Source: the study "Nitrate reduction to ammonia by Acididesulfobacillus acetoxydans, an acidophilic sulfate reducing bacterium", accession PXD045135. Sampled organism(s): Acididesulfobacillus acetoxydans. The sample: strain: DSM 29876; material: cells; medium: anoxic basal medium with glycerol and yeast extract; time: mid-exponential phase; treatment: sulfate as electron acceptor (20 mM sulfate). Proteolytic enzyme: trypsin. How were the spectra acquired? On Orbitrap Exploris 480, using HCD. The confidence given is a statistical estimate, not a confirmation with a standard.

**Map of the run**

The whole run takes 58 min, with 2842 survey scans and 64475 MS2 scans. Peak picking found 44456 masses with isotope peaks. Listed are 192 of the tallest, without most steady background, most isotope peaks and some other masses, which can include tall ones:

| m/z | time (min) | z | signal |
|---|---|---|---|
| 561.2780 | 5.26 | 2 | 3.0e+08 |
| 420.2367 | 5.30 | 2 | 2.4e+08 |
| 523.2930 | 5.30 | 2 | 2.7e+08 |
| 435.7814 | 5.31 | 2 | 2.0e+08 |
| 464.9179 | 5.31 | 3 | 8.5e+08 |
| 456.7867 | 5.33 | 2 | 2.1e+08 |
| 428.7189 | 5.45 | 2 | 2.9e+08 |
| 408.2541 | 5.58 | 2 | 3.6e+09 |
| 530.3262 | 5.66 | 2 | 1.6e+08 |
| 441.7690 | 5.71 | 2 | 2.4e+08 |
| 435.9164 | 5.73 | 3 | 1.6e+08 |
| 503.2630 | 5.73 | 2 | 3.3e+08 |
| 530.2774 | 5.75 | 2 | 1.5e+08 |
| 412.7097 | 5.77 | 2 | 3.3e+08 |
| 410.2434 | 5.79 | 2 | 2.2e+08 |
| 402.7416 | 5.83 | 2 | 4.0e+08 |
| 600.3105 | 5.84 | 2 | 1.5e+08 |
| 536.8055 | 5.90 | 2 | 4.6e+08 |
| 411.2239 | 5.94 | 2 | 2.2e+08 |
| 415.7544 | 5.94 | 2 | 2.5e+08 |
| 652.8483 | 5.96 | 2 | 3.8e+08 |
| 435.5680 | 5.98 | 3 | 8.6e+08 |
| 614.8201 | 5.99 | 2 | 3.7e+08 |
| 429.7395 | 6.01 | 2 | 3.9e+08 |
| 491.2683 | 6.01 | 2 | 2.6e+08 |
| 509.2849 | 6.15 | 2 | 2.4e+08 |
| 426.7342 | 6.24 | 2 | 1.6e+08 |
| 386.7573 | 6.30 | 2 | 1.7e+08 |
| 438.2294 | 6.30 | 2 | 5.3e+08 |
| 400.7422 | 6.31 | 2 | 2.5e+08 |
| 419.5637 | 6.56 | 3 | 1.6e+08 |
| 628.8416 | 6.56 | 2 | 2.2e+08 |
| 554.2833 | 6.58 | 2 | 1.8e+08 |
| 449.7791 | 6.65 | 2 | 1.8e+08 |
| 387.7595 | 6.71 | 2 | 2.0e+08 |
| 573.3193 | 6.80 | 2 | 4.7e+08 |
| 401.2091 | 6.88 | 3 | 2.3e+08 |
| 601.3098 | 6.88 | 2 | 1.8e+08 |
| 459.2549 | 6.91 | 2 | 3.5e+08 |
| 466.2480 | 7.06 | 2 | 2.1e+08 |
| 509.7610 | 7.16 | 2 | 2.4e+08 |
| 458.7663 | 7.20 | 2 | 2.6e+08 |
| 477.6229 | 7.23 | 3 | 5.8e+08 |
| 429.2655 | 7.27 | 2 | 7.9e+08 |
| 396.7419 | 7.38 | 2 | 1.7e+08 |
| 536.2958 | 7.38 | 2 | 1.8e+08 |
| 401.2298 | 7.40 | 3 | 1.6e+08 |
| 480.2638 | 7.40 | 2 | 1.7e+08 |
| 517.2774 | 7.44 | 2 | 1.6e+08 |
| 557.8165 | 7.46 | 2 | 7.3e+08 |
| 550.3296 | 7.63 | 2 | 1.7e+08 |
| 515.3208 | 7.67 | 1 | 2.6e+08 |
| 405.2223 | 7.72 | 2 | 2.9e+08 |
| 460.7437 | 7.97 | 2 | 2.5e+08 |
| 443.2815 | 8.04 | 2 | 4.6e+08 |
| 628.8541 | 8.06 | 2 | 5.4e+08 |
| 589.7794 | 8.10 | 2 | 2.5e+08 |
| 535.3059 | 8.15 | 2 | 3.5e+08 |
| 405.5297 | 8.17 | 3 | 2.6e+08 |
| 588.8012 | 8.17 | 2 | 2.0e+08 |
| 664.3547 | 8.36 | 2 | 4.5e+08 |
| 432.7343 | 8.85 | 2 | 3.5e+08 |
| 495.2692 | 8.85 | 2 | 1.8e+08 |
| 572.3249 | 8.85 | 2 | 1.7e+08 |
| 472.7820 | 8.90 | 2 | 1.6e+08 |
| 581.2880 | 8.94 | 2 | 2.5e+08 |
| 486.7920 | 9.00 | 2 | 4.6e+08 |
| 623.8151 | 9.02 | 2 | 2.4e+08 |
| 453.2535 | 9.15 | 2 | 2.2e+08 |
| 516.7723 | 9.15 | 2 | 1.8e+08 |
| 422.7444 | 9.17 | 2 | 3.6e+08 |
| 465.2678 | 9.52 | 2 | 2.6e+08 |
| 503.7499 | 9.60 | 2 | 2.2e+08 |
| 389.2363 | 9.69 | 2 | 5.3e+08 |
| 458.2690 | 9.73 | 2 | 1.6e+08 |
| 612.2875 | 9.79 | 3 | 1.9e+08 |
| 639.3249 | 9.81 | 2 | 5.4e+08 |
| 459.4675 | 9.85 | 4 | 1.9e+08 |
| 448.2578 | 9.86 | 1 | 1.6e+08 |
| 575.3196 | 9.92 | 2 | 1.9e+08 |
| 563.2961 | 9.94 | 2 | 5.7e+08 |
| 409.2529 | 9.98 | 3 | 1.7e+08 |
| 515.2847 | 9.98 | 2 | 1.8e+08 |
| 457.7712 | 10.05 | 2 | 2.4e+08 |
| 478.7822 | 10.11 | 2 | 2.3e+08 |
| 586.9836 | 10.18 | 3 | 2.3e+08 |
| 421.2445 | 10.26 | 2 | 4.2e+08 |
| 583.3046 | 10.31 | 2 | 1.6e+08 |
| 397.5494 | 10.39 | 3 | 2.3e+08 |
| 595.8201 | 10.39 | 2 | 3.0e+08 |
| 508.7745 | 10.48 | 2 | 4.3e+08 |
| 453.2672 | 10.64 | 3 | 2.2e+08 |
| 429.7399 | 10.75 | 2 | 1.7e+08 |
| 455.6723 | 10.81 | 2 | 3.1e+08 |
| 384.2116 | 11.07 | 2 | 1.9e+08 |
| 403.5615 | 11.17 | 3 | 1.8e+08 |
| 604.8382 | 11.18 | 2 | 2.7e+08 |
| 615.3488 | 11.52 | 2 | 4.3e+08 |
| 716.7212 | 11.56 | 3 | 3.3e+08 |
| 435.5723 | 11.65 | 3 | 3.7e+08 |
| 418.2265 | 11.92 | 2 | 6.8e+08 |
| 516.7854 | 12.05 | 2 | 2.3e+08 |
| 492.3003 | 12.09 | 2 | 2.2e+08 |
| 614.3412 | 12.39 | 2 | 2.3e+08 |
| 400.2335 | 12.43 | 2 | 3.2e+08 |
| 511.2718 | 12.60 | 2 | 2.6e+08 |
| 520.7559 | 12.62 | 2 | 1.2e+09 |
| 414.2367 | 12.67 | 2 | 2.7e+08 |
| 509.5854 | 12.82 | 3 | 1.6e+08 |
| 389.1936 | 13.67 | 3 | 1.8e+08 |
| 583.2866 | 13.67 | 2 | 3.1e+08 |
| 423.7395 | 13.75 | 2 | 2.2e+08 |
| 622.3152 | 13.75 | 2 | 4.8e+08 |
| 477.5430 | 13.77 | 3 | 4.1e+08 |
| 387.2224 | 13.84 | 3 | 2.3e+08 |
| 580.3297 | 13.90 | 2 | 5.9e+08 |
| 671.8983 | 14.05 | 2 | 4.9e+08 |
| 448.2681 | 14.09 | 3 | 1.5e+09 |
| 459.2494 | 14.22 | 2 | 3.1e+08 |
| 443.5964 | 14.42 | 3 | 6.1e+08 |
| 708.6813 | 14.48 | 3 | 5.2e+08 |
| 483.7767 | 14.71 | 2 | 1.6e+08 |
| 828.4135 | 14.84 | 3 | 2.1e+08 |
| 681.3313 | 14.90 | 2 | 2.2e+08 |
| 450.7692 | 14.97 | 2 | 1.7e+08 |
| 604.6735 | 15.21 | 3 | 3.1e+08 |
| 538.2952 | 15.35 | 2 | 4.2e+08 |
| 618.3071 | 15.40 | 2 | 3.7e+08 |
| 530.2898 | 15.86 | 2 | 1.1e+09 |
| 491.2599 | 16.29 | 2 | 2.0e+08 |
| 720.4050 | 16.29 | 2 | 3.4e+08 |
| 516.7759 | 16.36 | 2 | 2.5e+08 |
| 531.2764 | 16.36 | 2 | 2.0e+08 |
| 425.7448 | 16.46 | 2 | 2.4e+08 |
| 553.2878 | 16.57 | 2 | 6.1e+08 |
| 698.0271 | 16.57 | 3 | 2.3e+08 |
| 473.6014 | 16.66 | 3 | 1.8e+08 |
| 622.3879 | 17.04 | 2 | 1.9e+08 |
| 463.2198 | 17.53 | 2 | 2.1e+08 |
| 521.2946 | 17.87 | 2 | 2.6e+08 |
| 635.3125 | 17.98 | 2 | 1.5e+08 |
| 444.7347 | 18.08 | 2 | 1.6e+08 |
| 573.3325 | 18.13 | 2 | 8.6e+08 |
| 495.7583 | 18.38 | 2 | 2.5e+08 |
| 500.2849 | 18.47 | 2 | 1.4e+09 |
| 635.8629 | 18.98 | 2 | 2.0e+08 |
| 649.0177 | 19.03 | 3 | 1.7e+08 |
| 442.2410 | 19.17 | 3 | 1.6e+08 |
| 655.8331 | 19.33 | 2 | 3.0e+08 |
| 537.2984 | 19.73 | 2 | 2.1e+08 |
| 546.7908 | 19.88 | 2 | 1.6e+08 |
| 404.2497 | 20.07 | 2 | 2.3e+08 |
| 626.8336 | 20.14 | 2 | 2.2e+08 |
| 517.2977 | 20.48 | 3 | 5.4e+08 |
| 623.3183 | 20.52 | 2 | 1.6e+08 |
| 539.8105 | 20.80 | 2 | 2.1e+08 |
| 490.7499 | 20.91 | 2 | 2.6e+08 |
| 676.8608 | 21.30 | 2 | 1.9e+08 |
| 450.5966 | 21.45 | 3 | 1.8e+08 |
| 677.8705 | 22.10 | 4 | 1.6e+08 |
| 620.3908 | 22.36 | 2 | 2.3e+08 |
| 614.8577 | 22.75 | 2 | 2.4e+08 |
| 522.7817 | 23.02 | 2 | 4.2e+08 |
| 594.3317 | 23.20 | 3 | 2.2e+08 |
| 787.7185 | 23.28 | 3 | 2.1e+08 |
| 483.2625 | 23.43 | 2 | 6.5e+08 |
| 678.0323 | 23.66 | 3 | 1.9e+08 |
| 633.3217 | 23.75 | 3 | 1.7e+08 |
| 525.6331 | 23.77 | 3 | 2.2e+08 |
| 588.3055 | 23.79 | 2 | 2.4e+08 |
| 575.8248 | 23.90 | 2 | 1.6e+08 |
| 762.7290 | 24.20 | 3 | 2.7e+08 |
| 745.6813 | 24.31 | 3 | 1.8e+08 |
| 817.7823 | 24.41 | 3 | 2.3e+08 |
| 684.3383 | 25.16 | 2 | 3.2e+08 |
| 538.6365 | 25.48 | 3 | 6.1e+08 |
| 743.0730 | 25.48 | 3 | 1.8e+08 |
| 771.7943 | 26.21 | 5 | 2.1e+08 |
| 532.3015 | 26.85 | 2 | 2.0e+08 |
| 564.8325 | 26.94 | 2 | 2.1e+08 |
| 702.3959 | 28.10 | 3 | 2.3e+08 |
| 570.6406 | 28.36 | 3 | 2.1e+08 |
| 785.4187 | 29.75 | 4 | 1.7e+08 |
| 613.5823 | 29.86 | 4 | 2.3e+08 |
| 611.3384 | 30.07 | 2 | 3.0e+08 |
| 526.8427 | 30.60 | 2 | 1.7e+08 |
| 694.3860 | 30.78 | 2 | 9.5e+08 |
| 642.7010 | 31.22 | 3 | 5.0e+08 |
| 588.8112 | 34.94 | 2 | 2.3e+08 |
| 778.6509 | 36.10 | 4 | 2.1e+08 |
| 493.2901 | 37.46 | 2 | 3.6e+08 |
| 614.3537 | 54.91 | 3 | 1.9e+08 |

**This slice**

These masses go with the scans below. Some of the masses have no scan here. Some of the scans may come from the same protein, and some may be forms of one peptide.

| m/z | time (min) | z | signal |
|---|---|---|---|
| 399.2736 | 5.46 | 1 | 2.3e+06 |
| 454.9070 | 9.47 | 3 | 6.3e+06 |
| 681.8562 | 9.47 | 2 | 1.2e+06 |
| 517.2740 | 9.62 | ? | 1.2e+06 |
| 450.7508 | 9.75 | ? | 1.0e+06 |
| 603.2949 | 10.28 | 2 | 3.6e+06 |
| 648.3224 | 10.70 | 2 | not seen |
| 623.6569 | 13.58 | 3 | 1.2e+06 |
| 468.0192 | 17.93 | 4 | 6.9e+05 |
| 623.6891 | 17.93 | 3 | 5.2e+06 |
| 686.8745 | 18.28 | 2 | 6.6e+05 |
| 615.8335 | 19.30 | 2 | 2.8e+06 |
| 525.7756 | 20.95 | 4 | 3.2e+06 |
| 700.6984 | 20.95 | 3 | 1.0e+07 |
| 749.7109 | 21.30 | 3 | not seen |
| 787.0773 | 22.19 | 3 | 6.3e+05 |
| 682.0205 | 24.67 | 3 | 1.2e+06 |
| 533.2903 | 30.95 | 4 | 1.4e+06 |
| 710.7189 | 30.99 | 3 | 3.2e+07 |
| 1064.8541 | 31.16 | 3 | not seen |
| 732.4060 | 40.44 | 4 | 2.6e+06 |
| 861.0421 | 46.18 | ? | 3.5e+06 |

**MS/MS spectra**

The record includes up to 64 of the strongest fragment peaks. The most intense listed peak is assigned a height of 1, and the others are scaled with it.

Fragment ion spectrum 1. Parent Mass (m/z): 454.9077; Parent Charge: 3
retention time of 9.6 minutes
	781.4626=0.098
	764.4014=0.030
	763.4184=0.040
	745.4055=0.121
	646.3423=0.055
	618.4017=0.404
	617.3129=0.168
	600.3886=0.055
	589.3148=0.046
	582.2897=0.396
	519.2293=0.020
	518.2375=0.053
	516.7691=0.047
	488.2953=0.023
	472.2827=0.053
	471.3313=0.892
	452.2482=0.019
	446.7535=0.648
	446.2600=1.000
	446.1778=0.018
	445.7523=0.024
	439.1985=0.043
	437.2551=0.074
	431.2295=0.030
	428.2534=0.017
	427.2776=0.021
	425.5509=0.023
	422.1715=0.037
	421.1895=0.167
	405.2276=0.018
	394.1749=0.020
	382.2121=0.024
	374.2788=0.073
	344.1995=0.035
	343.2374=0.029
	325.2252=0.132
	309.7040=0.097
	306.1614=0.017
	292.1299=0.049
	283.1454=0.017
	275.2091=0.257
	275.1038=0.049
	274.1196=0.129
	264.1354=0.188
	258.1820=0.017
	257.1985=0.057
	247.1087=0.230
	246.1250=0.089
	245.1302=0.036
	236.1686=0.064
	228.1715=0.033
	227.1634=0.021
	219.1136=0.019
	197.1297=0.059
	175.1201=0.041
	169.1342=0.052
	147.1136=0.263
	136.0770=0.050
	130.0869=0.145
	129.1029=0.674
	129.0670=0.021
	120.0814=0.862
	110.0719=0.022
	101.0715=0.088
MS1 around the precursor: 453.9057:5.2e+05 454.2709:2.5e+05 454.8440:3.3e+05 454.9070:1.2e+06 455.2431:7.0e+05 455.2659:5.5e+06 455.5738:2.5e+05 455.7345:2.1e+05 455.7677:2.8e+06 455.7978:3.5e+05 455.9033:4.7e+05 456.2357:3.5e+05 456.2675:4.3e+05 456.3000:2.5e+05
Assignment: AKMERDNLVMR
Est. probability: 0.90
Interpreted peaks: 175.12 is y1, 306.16 is y2, 405.23 is y3, 431.23 is y10³⁺, 452.25 is y7²⁺, 516.77 is y8²⁺, 582.29 is y9²⁺, 646.34 is y10²⁺
Probable co-eluting peptide: QYFPVKK (2+, m/z 455.27): 147.11 is y1, 275.21 is y2, 292.13 is b2, 374.28 is y3, 439.20 is b3, 471.33 is y4, 618.40 is y5, 763.42 is b6, 781.46 is y6

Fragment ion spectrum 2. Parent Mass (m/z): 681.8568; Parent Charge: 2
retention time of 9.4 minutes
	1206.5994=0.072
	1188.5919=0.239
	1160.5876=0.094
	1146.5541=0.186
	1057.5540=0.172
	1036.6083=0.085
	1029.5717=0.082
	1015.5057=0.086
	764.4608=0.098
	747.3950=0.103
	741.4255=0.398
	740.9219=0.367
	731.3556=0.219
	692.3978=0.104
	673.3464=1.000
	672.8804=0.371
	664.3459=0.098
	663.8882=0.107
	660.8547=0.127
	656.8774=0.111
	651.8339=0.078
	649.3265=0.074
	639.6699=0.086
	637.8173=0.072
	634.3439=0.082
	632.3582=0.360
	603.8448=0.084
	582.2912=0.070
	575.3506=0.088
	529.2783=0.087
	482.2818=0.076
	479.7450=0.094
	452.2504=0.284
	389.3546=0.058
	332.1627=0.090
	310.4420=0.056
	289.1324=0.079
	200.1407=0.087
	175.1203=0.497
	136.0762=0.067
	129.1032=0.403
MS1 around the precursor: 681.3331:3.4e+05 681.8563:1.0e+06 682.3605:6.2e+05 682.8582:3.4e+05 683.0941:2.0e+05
The same neutral mass as scan 1, in a different charge state and at about the same time. The peaks in common include scan 1's y1, y7²⁺ and y9²⁺.
Assignment: AKMERDNLVMR
Est. probability: 0.99
Interpreted peaks: 175.12 is y1, 200.14 is b2, 289.13 is y2-NH3, 452.25 is y7²⁺, 479.75 is b8²⁺, 529.28 is b9²⁺, 582.29 is y9²⁺, 632.36 is y5, 673.35 is precursor-NH3²⁺, 731.36 is b6, 747.40 is y6, 1015.51 is y8-NH3, 1057.55 is b9, 1146.55 is y9-NH3, 1188.59 is b10

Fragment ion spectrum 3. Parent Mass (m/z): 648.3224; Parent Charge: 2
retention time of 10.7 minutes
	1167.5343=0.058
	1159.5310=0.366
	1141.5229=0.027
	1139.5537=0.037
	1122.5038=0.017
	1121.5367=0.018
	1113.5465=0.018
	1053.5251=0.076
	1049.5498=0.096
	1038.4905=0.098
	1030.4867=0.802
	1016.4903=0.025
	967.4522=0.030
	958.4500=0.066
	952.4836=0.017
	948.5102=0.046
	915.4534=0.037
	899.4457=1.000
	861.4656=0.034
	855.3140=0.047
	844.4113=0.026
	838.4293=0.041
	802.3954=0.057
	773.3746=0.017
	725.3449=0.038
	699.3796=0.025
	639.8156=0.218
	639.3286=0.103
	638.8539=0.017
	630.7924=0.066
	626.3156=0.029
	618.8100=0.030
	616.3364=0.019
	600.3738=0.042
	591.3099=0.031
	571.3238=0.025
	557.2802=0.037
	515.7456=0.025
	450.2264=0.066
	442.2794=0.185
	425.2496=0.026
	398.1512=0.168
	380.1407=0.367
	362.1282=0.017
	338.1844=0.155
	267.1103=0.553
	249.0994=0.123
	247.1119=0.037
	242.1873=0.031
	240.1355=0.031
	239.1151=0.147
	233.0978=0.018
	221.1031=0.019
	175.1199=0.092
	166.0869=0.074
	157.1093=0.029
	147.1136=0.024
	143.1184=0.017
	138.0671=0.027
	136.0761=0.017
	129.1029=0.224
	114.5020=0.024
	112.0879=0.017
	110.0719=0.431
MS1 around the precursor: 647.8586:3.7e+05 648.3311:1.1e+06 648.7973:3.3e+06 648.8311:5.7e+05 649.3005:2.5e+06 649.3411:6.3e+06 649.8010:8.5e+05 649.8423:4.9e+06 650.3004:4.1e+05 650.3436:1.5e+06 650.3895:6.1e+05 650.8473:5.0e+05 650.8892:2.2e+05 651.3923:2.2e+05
Assignment: KEAENSLADYR
Est. probability: 0.90
Interpreted peaks: 112.09 is Imm-R-NH3, 136.08 is Imm-Y, 157.11 is y1-H2O, 175.12 is y1, 240.14 is b2-H2O, 338.18 is y2, 958.45 is b9, 967.45 is y8, 1038.49 is y9, 1167.53 is y10
Probable co-eluting peptide: LKTNLSGEAAYK (2+, m/z 647.86): 147.11 is y1, 242.19 is b2, 725.34 is y7, 838.43 is y8, 952.48 is y9, 1053.53 is y10

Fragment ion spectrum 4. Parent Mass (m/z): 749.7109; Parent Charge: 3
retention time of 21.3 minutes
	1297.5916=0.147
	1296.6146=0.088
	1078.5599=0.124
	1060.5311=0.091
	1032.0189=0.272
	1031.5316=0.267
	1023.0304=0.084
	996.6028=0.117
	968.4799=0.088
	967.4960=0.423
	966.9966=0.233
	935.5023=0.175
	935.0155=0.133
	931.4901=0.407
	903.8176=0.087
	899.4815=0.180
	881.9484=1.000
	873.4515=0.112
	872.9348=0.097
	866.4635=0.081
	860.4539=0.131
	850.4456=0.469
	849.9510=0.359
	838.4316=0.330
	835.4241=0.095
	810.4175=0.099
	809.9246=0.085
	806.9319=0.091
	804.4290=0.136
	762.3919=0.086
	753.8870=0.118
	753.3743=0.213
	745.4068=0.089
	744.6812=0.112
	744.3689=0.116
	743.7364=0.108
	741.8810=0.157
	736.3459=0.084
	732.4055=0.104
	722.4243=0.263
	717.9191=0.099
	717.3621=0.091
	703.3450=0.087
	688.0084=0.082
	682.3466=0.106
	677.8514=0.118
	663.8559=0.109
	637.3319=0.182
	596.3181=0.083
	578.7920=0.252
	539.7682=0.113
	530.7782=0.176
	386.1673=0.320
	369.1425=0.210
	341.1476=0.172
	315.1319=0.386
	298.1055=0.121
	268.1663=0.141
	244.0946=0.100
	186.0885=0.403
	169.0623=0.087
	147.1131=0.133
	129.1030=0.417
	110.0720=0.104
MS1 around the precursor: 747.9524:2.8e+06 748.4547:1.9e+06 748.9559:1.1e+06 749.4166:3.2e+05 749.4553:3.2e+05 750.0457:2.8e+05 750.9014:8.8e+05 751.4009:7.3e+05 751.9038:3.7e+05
Assignment: ANEAVSGLSSRDPLGDIDRM[+15.9949]K
Est. probability: 0.90
Interpreted peaks: 129.10 is y1-H2O, 147.11 is y1, 169.06 is b2-NH3, 186.09 is b2, 244.09 is int. NE, 268.17 is int. PLG, 298.11 is b3-NH3, 315.13 is b3, 369.14 is b4-NH3, 386.17 is b4, 530.78 is y9²⁺, 744.37 is y13-H2O²⁺, 753.37 is y13²⁺, 809.92 is y14²⁺, 838.43 is y15²⁺, 849.95 is y16-CH4SO²⁺, 850.45 is y16-CH4SO²⁺ iso1, 872.93 is y16-H2O²⁺, 881.95 is y16²⁺, 899.48 is y17-CH4SO²⁺, 931.49 is y17²⁺, 967.00 is y18²⁺, 967.50 is y18²⁺ iso1, 968.48 is b19-H2O²⁺, 1031.53 is y19²⁺, 1060.53 is y9

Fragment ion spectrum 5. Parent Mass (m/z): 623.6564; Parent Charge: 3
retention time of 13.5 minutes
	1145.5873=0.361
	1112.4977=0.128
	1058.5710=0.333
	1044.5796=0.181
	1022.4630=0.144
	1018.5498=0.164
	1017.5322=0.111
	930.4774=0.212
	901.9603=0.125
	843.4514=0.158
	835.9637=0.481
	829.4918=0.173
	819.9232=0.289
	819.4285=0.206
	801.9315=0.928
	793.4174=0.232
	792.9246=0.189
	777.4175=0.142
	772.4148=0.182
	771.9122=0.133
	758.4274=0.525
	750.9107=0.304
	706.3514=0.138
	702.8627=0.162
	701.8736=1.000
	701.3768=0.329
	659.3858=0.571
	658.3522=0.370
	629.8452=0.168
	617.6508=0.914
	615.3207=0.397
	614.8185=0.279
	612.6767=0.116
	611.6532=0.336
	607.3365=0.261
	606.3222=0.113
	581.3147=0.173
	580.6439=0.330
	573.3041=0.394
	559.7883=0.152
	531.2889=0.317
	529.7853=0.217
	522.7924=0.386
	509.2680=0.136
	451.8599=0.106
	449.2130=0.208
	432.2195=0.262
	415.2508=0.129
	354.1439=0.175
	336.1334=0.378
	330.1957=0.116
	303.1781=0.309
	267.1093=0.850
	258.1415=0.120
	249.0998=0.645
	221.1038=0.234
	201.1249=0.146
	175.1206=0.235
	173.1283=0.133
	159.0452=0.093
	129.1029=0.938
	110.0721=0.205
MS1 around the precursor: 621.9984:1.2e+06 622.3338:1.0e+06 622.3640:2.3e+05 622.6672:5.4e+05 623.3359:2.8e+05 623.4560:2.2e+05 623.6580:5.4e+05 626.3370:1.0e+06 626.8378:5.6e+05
Assignment: EHSLSGLSGGDAVKVEQR
Est. probability: 0.99
Interpreted peaks: 110.07 is Imm-H, 173.13 is int. SL-CO, 175.12 is y1, 201.12 is int. SL, 249.10 is b2-H2O, 267.11 is b2, 303.18 is y2, 330.20 is y5²⁺, 336.13 is b3-H2O, 354.14 is b3, 415.25 is y7²⁺, 432.22 is y3, 449.21 is b4-H2O, 529.79 is y10²⁺, 531.29 is y4, 573.30 is y11²⁺, 580.64 is y17³⁺, 617.65 is precursor-H2O³⁺, 629.85 is y12²⁺, 658.35 is y13²⁺, 659.39 is y5, 701.87 is y14²⁺, 706.35 is b7-H2O, 792.92 is y16-H2O²⁺, 793.42 is y16-NH3²⁺, 801.93 is y16²⁺, 829.49 is y7, 1022.46 is b11-H2O, 1058.57 is y10, 1145.59 is y11

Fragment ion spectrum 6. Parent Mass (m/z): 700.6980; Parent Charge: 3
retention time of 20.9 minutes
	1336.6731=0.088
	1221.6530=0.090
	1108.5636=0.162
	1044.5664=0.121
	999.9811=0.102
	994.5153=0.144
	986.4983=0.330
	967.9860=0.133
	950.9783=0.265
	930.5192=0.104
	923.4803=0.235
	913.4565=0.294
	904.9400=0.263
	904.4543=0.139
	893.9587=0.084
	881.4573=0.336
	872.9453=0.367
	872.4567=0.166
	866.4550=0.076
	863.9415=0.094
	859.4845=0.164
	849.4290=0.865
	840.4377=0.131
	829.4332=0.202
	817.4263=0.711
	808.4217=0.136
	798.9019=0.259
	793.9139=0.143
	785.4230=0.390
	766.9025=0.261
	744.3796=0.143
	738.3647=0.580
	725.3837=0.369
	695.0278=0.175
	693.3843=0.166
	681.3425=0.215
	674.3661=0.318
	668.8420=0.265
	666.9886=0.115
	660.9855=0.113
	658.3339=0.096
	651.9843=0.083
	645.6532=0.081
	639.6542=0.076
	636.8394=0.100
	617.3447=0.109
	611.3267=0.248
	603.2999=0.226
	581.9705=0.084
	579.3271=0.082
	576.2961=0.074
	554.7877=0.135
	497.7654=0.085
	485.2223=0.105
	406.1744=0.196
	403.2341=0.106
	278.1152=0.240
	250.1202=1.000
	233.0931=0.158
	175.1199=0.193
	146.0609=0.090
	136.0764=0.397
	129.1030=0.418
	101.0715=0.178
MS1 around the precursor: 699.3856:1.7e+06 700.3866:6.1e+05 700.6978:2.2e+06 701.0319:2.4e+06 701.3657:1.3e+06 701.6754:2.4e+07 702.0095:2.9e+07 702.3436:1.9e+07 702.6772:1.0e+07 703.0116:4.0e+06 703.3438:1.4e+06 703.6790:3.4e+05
Assignment: KANEAVSGLSSRDPLGDIDR
Est. probability: 0.90
Interpreted peaks: 175.12 is y1, 403.23 is y3, 658.33 is b13²⁺, 695.03 is precursor-NH3³⁺, 744.38 is y14²⁺, 785.42 is y7, 793.91 is y15²⁺, 829.43 is y16²⁺, 840.44 is b17-H2O²⁺, 849.43 is b17²⁺, 893.96 is y17²⁺, 950.98 is y18²⁺, 986.50 is y19²⁺
Probable co-eluting peptide: NYQTM[+15.9949]LDLNAGKGPVYM[+15.9949]R (3+, m/z 701.68): 278.12 is b2, 406.17 is b3, 485.22 is y3, 681.34 is y5, 738.36 is y6, 866.46 is y7, 923.48 is y8, 994.52 is y9, 1108.56 is y10, 1221.65 is y11, 1336.67 is y12

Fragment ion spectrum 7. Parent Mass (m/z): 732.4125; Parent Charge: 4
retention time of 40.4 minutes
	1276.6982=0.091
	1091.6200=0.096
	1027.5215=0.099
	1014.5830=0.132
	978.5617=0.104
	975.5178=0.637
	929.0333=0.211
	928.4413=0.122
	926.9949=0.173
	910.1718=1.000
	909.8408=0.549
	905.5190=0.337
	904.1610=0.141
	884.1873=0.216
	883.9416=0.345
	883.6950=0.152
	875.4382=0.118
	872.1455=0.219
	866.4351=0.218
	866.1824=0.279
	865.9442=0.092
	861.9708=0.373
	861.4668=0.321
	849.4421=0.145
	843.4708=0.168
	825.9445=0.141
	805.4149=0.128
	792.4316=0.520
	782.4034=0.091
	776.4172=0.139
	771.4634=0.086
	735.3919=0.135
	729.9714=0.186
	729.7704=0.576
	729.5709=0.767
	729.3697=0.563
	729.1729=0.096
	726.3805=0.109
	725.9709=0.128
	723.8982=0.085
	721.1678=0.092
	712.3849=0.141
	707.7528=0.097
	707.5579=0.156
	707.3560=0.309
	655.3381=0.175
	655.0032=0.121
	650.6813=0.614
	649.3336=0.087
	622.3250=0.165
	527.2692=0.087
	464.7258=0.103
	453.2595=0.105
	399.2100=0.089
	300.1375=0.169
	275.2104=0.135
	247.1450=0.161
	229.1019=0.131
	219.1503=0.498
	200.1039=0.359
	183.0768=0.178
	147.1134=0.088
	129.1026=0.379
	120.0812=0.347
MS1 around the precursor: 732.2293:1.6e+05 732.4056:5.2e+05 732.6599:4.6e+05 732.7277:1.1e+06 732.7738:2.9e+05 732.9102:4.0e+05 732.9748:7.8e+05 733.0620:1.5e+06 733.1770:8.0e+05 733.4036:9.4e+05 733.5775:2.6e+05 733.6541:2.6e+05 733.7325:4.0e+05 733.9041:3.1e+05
Assignment: AQLSDQEKAVSDLQENLRLLTEKLGK
Est. probability: 0.60
Interpreted peaks: 129.10 is y1-H2O, 147.11 is y1, 183.08 is b2-NH3, 200.10 is b2, 527.27 is b10-NH3²⁺, 771.46 is y13²⁺, 872.15 is y23³⁺, 909.84 is y24³⁺, 910.17 is y24³⁺ iso1, 929.03 is y16²⁺, 978.56 is y17²⁺
Probable co-eluting peptide: VFPMAVQFNASVIGLTMDKK (3+, m/z 732.73): 247.15 is b2, 275.21 is y2, 622.33 is y5, 792.43 is y7, 905.52 is y8, 1091.62 is y10, 1276.70 is y12

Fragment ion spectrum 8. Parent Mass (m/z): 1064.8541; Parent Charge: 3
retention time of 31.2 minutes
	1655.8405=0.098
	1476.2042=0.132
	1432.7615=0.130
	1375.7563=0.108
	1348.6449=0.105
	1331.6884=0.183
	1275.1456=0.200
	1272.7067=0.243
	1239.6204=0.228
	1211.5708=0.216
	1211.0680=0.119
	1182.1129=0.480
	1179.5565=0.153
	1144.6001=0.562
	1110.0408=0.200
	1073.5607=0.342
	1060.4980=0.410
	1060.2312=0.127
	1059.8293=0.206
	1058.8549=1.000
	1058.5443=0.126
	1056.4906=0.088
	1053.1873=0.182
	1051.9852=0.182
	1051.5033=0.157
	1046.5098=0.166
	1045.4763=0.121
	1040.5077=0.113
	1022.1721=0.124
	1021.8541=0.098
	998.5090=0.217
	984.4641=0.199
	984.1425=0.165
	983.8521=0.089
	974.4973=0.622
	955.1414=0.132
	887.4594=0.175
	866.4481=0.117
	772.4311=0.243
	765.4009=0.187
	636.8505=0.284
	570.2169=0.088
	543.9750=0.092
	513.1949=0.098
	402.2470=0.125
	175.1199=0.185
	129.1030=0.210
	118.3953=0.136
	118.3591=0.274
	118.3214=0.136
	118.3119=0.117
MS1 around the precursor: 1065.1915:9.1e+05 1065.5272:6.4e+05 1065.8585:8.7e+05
Assignment: EAENSLADYRAQLSDQEKAVSDLQENLR
Est. probability: 0.90
Interpreted peaks: 175.12 is y1, 402.25 is y3, 513.19 is b5-H2O, 636.85 is y11²⁺, 765.40 is y13²⁺, 772.43 is y6, 887.46 is y7, 974.50 is y8, 1051.50 is b19-H2O²⁺, 1051.99 is b19-NH3²⁺, 1058.85 is precursor-H2O³⁺, 1060.50 is b19²⁺, 1073.56 is y9, 1110.04 is b20²⁺, 1144.60 is y10, 1182.11 is y20²⁺, 1211.07 is b22²⁺, 1211.57 is b22²⁺ iso1, 1239.62 is y21²⁺, 1272.71 is y11, 1275.15 is y22²⁺, 1331.69 is y23²⁺

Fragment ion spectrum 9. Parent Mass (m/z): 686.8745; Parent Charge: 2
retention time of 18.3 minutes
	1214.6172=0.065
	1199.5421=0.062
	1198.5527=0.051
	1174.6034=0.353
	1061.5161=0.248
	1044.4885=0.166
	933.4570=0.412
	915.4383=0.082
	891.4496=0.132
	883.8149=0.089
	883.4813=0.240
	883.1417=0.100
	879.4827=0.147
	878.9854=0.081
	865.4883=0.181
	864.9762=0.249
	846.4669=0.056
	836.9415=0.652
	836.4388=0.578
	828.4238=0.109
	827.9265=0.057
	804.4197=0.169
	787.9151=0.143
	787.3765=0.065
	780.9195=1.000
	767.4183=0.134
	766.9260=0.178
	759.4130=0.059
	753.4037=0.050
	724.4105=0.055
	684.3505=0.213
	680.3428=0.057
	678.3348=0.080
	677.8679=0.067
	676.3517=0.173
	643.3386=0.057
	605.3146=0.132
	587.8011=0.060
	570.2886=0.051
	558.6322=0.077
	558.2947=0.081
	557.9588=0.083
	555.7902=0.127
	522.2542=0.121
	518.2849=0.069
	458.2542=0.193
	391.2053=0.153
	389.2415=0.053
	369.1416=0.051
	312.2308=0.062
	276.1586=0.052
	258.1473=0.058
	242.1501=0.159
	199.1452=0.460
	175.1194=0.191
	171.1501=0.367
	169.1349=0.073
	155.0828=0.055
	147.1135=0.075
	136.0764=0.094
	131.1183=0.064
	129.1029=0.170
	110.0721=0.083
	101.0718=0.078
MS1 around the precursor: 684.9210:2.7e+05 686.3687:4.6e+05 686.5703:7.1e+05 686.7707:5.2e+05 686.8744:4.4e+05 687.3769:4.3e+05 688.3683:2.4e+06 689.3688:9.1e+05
Assignment: VVLQEQASELEK
Est. probability: 0.99
Interpreted peaks: 101.07 is Imm-Q, 129.10 is y1-H2O, 147.11 is y1, 171.15 is a2, 199.15 is b2, 258.15 is y2-H2O, 276.16 is y2, 312.23 is b3, 389.24 is y3, 518.28 is y4, 522.25 is y9-H2O²⁺, 587.80 is y10²⁺, 605.31 is y5, 676.35 is y6, 677.87 is precursor-H2O²⁺, 804.42 is y7, 915.44 is y8-H2O, 933.46 is y8, 1044.49 is y9-NH3, 1061.52 is y9, 1174.60 is y10

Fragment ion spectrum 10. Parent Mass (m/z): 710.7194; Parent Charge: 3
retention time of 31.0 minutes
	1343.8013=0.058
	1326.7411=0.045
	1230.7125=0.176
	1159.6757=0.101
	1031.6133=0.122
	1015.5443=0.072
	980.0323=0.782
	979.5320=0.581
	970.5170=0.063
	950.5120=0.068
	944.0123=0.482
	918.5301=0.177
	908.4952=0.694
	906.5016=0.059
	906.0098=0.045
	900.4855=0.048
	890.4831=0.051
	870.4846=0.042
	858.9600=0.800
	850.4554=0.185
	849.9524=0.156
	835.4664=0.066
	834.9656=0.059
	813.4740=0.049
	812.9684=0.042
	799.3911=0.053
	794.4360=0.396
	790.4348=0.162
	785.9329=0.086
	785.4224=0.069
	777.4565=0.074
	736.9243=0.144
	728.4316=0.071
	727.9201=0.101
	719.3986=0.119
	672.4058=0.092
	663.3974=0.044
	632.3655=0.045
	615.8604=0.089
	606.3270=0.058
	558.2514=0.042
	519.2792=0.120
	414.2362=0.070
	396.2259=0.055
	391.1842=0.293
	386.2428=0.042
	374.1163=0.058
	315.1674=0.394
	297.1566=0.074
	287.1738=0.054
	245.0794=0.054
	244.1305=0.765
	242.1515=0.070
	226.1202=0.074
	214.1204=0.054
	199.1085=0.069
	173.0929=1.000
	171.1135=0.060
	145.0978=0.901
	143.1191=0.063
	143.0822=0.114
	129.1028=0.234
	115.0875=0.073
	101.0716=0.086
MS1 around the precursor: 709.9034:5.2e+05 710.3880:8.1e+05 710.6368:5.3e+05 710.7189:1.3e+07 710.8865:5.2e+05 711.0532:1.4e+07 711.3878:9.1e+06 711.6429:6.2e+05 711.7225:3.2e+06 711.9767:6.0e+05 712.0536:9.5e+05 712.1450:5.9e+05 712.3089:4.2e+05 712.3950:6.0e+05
Assignment: TAAAVEDELAQLKASLKKDE
Est. probability: 0.99
Interpreted peaks: 101.07 is Imm-Q, 115.09 is int. AA-CO, 143.08 is int. AA, 143.12 is int. AV-CO, 145.10 is a2, 171.11 is int. AV, 173.09 is b2, 214.12 is int. AAA, 226.12 is b3-H2O, 242.15 is int. QL, 244.13 is b3, 245.08 is y2-H2O, 287.17 is a4, 297.16 is b4-H2O, 315.17 is b4, 386.24 is a5, 391.18 is y3, 396.23 is b5-H2O, 414.24 is b5, 519.28 is y4, 615.86 is y11²⁺, 632.37 is y5, 663.40 is y12-H2O²⁺, 672.41 is y12²⁺, 719.40 is y6, 727.92 is y13-H2O²⁺, 736.92 is y13²⁺, 790.43 is y7, 794.44 is y14²⁺, 849.95 is y15-H2O²⁺, 850.46 is y15-H2O²⁺ iso1, 858.96 is y15²⁺, 870.48 is b17²⁺, 908.50 is y16²⁺, 918.53 is y8, 944.01 is y17²⁺, 970.52 is y18-H2O²⁺, 979.53 is y18²⁺, 980.03 is y18²⁺ iso1, 1031.61 is y9, 1159.68 is y10, 1230.71 is y11, 1343.80 is y12

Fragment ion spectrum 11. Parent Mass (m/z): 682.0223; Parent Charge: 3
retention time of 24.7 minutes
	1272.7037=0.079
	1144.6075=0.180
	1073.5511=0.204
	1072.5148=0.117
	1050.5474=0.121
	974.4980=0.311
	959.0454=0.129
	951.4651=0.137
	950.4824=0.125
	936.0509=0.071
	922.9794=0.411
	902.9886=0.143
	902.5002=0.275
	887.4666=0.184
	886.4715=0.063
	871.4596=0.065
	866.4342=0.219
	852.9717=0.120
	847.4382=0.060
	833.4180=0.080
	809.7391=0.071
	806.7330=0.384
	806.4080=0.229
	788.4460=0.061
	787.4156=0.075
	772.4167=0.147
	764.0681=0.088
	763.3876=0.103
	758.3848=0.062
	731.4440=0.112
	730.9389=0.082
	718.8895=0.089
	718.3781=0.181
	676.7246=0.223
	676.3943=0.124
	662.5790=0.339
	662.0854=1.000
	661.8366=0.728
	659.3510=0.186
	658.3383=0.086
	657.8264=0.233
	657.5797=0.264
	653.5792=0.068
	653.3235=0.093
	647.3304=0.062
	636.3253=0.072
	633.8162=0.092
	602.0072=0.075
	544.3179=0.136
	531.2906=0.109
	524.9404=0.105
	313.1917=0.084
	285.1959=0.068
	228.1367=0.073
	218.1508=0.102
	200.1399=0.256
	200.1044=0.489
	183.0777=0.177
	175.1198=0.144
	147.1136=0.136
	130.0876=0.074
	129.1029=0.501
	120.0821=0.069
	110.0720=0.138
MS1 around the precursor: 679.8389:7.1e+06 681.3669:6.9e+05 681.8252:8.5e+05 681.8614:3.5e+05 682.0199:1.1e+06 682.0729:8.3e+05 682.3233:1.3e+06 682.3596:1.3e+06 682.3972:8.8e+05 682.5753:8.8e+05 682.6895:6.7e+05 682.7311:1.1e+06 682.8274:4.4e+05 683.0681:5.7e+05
Relative to scan 8, the neutral mass is about 1148.50 Da lighter. Recurring here: that scan's y1, y7, y8, y9, y10 and y11.
Assignment: AQLSDQEKAVSDLQENLR
Est. probability: 0.99
Interpreted peaks: 175.12 is y1, 183.08 is b2-NH3, 200.10 is b2, 285.20 is a3, 313.19 is b3, 531.29 is y4, 658.34 is y17³⁺, 659.35 is y5, 866.43 is y15²⁺, 887.47 is y7, 922.98 is y16²⁺, 974.50 is y8, 1073.55 is y9, 1144.61 is y10, 1272.70 is y11

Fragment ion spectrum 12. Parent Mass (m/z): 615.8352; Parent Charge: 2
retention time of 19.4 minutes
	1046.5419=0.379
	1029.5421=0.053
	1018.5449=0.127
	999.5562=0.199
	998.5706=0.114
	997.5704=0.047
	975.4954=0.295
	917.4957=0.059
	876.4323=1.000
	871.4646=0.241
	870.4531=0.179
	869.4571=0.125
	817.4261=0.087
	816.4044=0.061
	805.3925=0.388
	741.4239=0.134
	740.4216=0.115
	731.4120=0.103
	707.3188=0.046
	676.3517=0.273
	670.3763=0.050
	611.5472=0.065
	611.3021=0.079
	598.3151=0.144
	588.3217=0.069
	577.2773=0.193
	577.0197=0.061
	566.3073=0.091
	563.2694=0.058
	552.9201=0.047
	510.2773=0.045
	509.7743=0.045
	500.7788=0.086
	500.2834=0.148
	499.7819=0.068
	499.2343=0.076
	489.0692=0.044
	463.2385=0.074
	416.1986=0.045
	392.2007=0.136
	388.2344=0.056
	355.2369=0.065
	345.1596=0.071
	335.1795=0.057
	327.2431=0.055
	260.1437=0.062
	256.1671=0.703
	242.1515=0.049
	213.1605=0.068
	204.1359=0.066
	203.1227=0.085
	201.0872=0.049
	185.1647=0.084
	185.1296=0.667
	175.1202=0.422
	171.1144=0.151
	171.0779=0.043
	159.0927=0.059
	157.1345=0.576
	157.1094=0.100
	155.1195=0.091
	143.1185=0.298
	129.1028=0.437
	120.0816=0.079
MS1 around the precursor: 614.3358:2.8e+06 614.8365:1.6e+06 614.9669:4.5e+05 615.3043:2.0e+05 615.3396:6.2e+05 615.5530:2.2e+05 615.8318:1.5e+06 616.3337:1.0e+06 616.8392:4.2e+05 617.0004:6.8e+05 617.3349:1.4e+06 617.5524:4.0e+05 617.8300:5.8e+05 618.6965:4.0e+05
Assignment: ALAVAEVNAGMGK
Est. probability: 0.99
Interpreted peaks: 129.10 is y1-H2O, 143.12 is int. AV-CO, 157.13 is a2, 171.11 is int. AV, 185.13 is b2, 201.09 is int. AE, 204.14 is y2, 242.15 is int. AVA, 256.17 is b3, 327.24 is a4, 335.18 is y3, 355.24 is b4, 392.20 is y4, 463.24 is y5, 577.28 is y6, 676.35 is y7, 805.39 is y8, 876.43 is y9, 975.50 is y10, 1046.54 is y11

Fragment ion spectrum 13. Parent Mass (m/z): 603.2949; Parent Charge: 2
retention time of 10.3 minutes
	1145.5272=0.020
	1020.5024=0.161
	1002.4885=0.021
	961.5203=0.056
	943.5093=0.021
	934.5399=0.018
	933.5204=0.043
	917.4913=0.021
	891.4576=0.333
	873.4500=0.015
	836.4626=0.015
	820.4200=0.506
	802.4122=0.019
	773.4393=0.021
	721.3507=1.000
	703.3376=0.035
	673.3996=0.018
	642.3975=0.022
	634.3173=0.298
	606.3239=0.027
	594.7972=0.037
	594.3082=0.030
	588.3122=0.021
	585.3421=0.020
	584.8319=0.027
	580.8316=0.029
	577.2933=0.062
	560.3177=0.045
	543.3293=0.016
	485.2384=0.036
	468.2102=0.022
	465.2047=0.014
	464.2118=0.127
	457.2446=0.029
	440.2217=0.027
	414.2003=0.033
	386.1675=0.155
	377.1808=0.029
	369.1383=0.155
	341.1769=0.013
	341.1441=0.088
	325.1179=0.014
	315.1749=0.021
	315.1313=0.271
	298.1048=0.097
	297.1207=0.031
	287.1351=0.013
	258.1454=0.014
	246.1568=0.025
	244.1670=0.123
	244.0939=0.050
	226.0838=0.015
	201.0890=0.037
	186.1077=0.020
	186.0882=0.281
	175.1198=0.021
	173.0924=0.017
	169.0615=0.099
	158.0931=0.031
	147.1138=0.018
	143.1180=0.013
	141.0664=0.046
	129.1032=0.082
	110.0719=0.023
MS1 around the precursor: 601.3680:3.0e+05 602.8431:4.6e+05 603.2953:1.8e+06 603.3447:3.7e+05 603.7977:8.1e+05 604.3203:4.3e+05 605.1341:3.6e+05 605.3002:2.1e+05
Relative to scan 4, the neutral mass is about 1041.54 Da lighter. The peaks in common include scan 4's b2, b3 and b4.
Assignment: ANEAVSGLSSRD
Est. probability: 0.99
Interpreted peaks: 158.09 is a2, 169.06 is b2-NH3, 173.09 is int. EA-CO, 186.09 is b2, 201.09 is int. EA, 226.08 is int. NE-H2O, 244.09 is int. NE, 258.15 is int. AVS, 287.14 is a3, 297.12 is b3-H2O, 298.10 is b3-NH3, 315.13 is b3, 369.14 is b4-NH3, 377.18 is y3, 386.17 is b4, 414.20 is int. NEAV, 457.24 is a5, 464.21 is y4, 468.21 is b5-NH3, 485.24 is b5, 577.29 is y5, 634.32 is y6, 703.34 is y7-H2O, 721.35 is y7, 802.41 is y8-H2O, 820.42 is y8, 873.45 is y9-H2O, 891.46 is y9, 1002.49 is y10-H2O, 1020.50 is y10

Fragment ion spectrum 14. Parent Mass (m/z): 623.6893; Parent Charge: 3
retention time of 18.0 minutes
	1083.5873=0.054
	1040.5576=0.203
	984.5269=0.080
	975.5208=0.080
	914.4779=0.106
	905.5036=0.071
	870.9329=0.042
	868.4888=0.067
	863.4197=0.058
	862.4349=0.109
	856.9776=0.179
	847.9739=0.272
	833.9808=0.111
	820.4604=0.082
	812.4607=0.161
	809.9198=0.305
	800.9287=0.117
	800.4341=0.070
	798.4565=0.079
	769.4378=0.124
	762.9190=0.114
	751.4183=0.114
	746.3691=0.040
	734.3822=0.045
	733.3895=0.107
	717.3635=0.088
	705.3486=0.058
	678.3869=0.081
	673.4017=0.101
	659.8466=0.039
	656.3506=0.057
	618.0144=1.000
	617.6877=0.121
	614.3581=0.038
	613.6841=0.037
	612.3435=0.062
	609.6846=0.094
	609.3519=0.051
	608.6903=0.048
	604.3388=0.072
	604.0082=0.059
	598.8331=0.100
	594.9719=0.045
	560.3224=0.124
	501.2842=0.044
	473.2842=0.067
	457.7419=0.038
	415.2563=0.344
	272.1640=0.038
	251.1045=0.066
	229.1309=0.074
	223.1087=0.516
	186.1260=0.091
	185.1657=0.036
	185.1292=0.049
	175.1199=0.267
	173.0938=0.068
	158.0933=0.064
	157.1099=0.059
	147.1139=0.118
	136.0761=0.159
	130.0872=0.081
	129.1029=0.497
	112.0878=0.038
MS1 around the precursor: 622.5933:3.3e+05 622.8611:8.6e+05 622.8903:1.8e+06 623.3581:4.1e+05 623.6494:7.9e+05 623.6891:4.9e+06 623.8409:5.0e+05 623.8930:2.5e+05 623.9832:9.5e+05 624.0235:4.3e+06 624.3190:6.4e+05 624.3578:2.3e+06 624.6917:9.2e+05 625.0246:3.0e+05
Assignment: RLNGQSLVGDRLSGAVAR
Est. probability: 0.99
Interpreted peaks: 112.09 is Imm-R-NH3, 157.11 is y1-H2O, 158.09 is y1-NH3, 175.12 is y1, 229.13 is y2-NH3, 415.26 is y8²⁺, 473.28 is y5, 501.28 is y10²⁺, 560.32 is y6, 598.83 is b11²⁺, 617.69 is precursor-H2O³⁺, 618.01 is precursor-NH3³⁺, 656.35 is b6, 673.40 is y7, 751.42 is b7-H2O, 762.92 is b15²⁺, 769.44 is b7, 800.43 is y16²⁺, 800.93 is y16²⁺ iso1, 812.46 is b16²⁺, 847.97 is b17²⁺, 856.98 is y17²⁺, 984.53 is y10-NH3, 1040.56 is b10, 1083.59 is y11-NH3

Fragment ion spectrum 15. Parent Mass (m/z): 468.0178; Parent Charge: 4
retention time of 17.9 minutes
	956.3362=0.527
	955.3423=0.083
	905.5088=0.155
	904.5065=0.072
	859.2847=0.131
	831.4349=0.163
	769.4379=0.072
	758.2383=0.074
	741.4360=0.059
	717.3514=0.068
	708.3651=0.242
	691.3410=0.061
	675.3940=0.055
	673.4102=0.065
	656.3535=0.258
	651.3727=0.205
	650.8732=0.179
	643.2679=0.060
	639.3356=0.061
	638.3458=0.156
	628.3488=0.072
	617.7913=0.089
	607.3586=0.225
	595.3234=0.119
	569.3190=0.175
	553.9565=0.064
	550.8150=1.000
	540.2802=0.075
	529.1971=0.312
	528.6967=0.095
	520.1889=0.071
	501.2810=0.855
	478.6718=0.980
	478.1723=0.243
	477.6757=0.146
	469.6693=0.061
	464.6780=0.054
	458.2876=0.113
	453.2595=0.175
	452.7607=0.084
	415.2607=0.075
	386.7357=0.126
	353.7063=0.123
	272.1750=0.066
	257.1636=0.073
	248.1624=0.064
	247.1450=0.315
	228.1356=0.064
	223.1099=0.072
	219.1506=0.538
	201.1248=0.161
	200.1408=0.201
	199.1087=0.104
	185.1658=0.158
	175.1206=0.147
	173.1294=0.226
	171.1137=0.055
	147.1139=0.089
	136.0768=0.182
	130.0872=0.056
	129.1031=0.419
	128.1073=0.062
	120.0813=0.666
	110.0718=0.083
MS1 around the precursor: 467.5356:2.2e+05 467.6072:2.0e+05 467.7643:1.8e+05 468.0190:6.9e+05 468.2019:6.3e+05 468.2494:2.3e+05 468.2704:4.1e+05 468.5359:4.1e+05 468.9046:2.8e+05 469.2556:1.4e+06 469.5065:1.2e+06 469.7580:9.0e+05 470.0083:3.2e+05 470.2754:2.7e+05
The same neutral mass as scan 14, in a different charge state and at about the same time. Shared peaks include scan 14's b6, b7, y1, y7, y8²⁺ and y10²⁺.
Assignment: RLNGQSLVGDRLSGAVAR
Est. probability: 0.90
Interpreted peaks: 175.12 is y1, 228.14 is int. GAV, 415.26 is y8²⁺, 501.28 is y10²⁺, 550.82 is y11²⁺, 569.32 is b5, 607.36 is y12²⁺, 638.35 is b6-H2O, 650.87 is y13²⁺, 651.37 is y13²⁺ iso1, 656.35 is b6, 673.41 is y7, 769.44 is b7

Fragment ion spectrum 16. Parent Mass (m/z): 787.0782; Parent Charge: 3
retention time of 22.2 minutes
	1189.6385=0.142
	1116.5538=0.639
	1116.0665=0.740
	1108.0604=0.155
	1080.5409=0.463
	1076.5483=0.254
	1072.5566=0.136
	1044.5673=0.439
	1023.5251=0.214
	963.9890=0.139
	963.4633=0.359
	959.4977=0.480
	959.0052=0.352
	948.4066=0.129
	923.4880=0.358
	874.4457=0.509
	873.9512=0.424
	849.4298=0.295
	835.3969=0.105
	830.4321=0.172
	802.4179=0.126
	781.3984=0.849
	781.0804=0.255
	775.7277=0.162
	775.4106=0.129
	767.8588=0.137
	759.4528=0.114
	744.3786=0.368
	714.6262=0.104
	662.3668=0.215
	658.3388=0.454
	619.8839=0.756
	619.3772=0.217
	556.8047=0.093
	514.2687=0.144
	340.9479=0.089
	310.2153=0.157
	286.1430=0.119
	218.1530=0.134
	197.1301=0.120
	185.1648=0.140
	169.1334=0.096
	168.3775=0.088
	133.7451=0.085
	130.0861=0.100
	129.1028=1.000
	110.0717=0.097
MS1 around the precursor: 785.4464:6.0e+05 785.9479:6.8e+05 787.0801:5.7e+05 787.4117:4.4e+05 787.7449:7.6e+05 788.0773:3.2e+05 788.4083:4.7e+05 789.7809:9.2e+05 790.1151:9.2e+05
Relative to scan 6, the neutral mass is about 259.14 Da heavier. The peaks in common include that scan's b13²⁺ and b17²⁺. Shifted by that mass, divided by the ion's charge: scan 6's y3 to 662.37 (y5 here), y7 to 1044.57 (y9 here), y14²⁺ to 873.95 (y16²⁺ here), y15²⁺ to 923.49 (y17²⁺ here), y16²⁺ to 959.01 (y18²⁺ here).
Assignment: KANEAVSGLSSRDPLGDIDRMK
Est. probability: 0.90
Interpreted peaks: 129.10 is y1-H2O, 130.09 is y1-NH3, 286.14 is int. LGD, 514.27 is b5, 658.34 is b13²⁺, 662.37 is y5, 744.38 is y21³⁺, 781.08 is precursor-H2O³⁺, 781.40 is precursor-NH3³⁺, 830.43 is y15²⁺, 849.43 is b17²⁺, 873.95 is y16²⁺, 874.45 is y16²⁺ iso1, 923.49 is y17²⁺, 959.01 is y18²⁺, 1023.53 is y19²⁺, 1044.57 is y9, 1080.54 is y20²⁺, 1116.07 is y21²⁺

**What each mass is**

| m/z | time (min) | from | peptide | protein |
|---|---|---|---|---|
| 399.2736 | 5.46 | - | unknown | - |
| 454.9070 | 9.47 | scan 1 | AKMERDNLVMR | PspA/IM30 family (A0A8S0WGD1) |
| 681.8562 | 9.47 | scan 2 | AKMERDNLVMR | PspA/IM30 family (A0A8S0WGD1) |
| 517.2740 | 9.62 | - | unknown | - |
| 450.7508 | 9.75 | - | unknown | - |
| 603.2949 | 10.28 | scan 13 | ANEAVSGLSSRD | PspA/IM30 family (A0A8S0WGD1) |
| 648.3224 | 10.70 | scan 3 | KEAENSLADYR | PspA/IM30 family (A0A8S0WGD1) |
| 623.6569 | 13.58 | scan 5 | EHSLSGLSGGDAVKVEQR | L-serine dehydratase (A0A8S0VY86) |
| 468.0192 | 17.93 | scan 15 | RLNGQSLVGDRLSGAVAR | L-serine dehydratase (A0A8S0VY86) |
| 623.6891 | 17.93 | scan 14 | RLNGQSLVGDRLSGAVAR | L-serine dehydratase (A0A8S0VY86) |
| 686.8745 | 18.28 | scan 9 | VVLQEQASELEK | L-serine dehydratase (A0A8S0VY86) |
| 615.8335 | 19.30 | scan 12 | ALAVAEVNAGMGK | L-serine dehydratase (A0A8S0VY86) |
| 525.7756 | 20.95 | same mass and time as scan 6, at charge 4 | KANEAVSGLSSRDPLGDIDR | PspA/IM30 family (A0A8S0WGD1) |
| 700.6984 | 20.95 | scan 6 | KANEAVSGLSSRDPLGDIDR | PspA/IM30 family (A0A8S0WGD1) |
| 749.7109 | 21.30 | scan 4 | ANEAVSGLSSRDPLGDIDRM[+15.9949]K | PspA/IM30 family (A0A8S0WGD1) |
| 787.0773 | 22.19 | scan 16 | KANEAVSGLSSRDPLGDIDRMK | PspA/IM30 family (A0A8S0WGD1) |
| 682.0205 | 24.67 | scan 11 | AQLSDQEKAVSDLQENLR | PspA/IM30 family (A0A8S0WGD1) |
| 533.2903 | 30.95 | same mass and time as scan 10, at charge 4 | TAAAVEDELAQLKASLKKDE | PspA/IM30 family (A0A8S0WGD1) |
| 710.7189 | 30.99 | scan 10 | TAAAVEDELAQLKASLKKDE | PspA/IM30 family (A0A8S0WGD1) |
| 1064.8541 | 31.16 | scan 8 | EAENSLADYRAQLSDQEKAVSDLQENLR | PspA/IM30 family (A0A8S0WGD1) |
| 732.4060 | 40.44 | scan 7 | AQLSDQEKAVSDLQENLRLLTEKLGK (uncertain) | PspA/IM30 family (A0A8S0WGD1), if the peptide is right |
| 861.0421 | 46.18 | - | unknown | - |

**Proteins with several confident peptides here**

- Scans 1, 2, 3, 4, 6, 8, 10, 11, 13 and 16: 9 peptides of PspA/IM30 family (DEACI_2451, A0A8S0WGD1). These scans cover residues 109-137, 146-156, 165-186 and 220-239 of its 239 residues. Scan 7 may belong here too.
- Scans 5, 9, 12, 14 and 15: 4 peptides of L-serine dehydratase (DEACI_0848, A0A8S0VY86). These scans cover residues 21-32 and 60-108 of its 287 residues.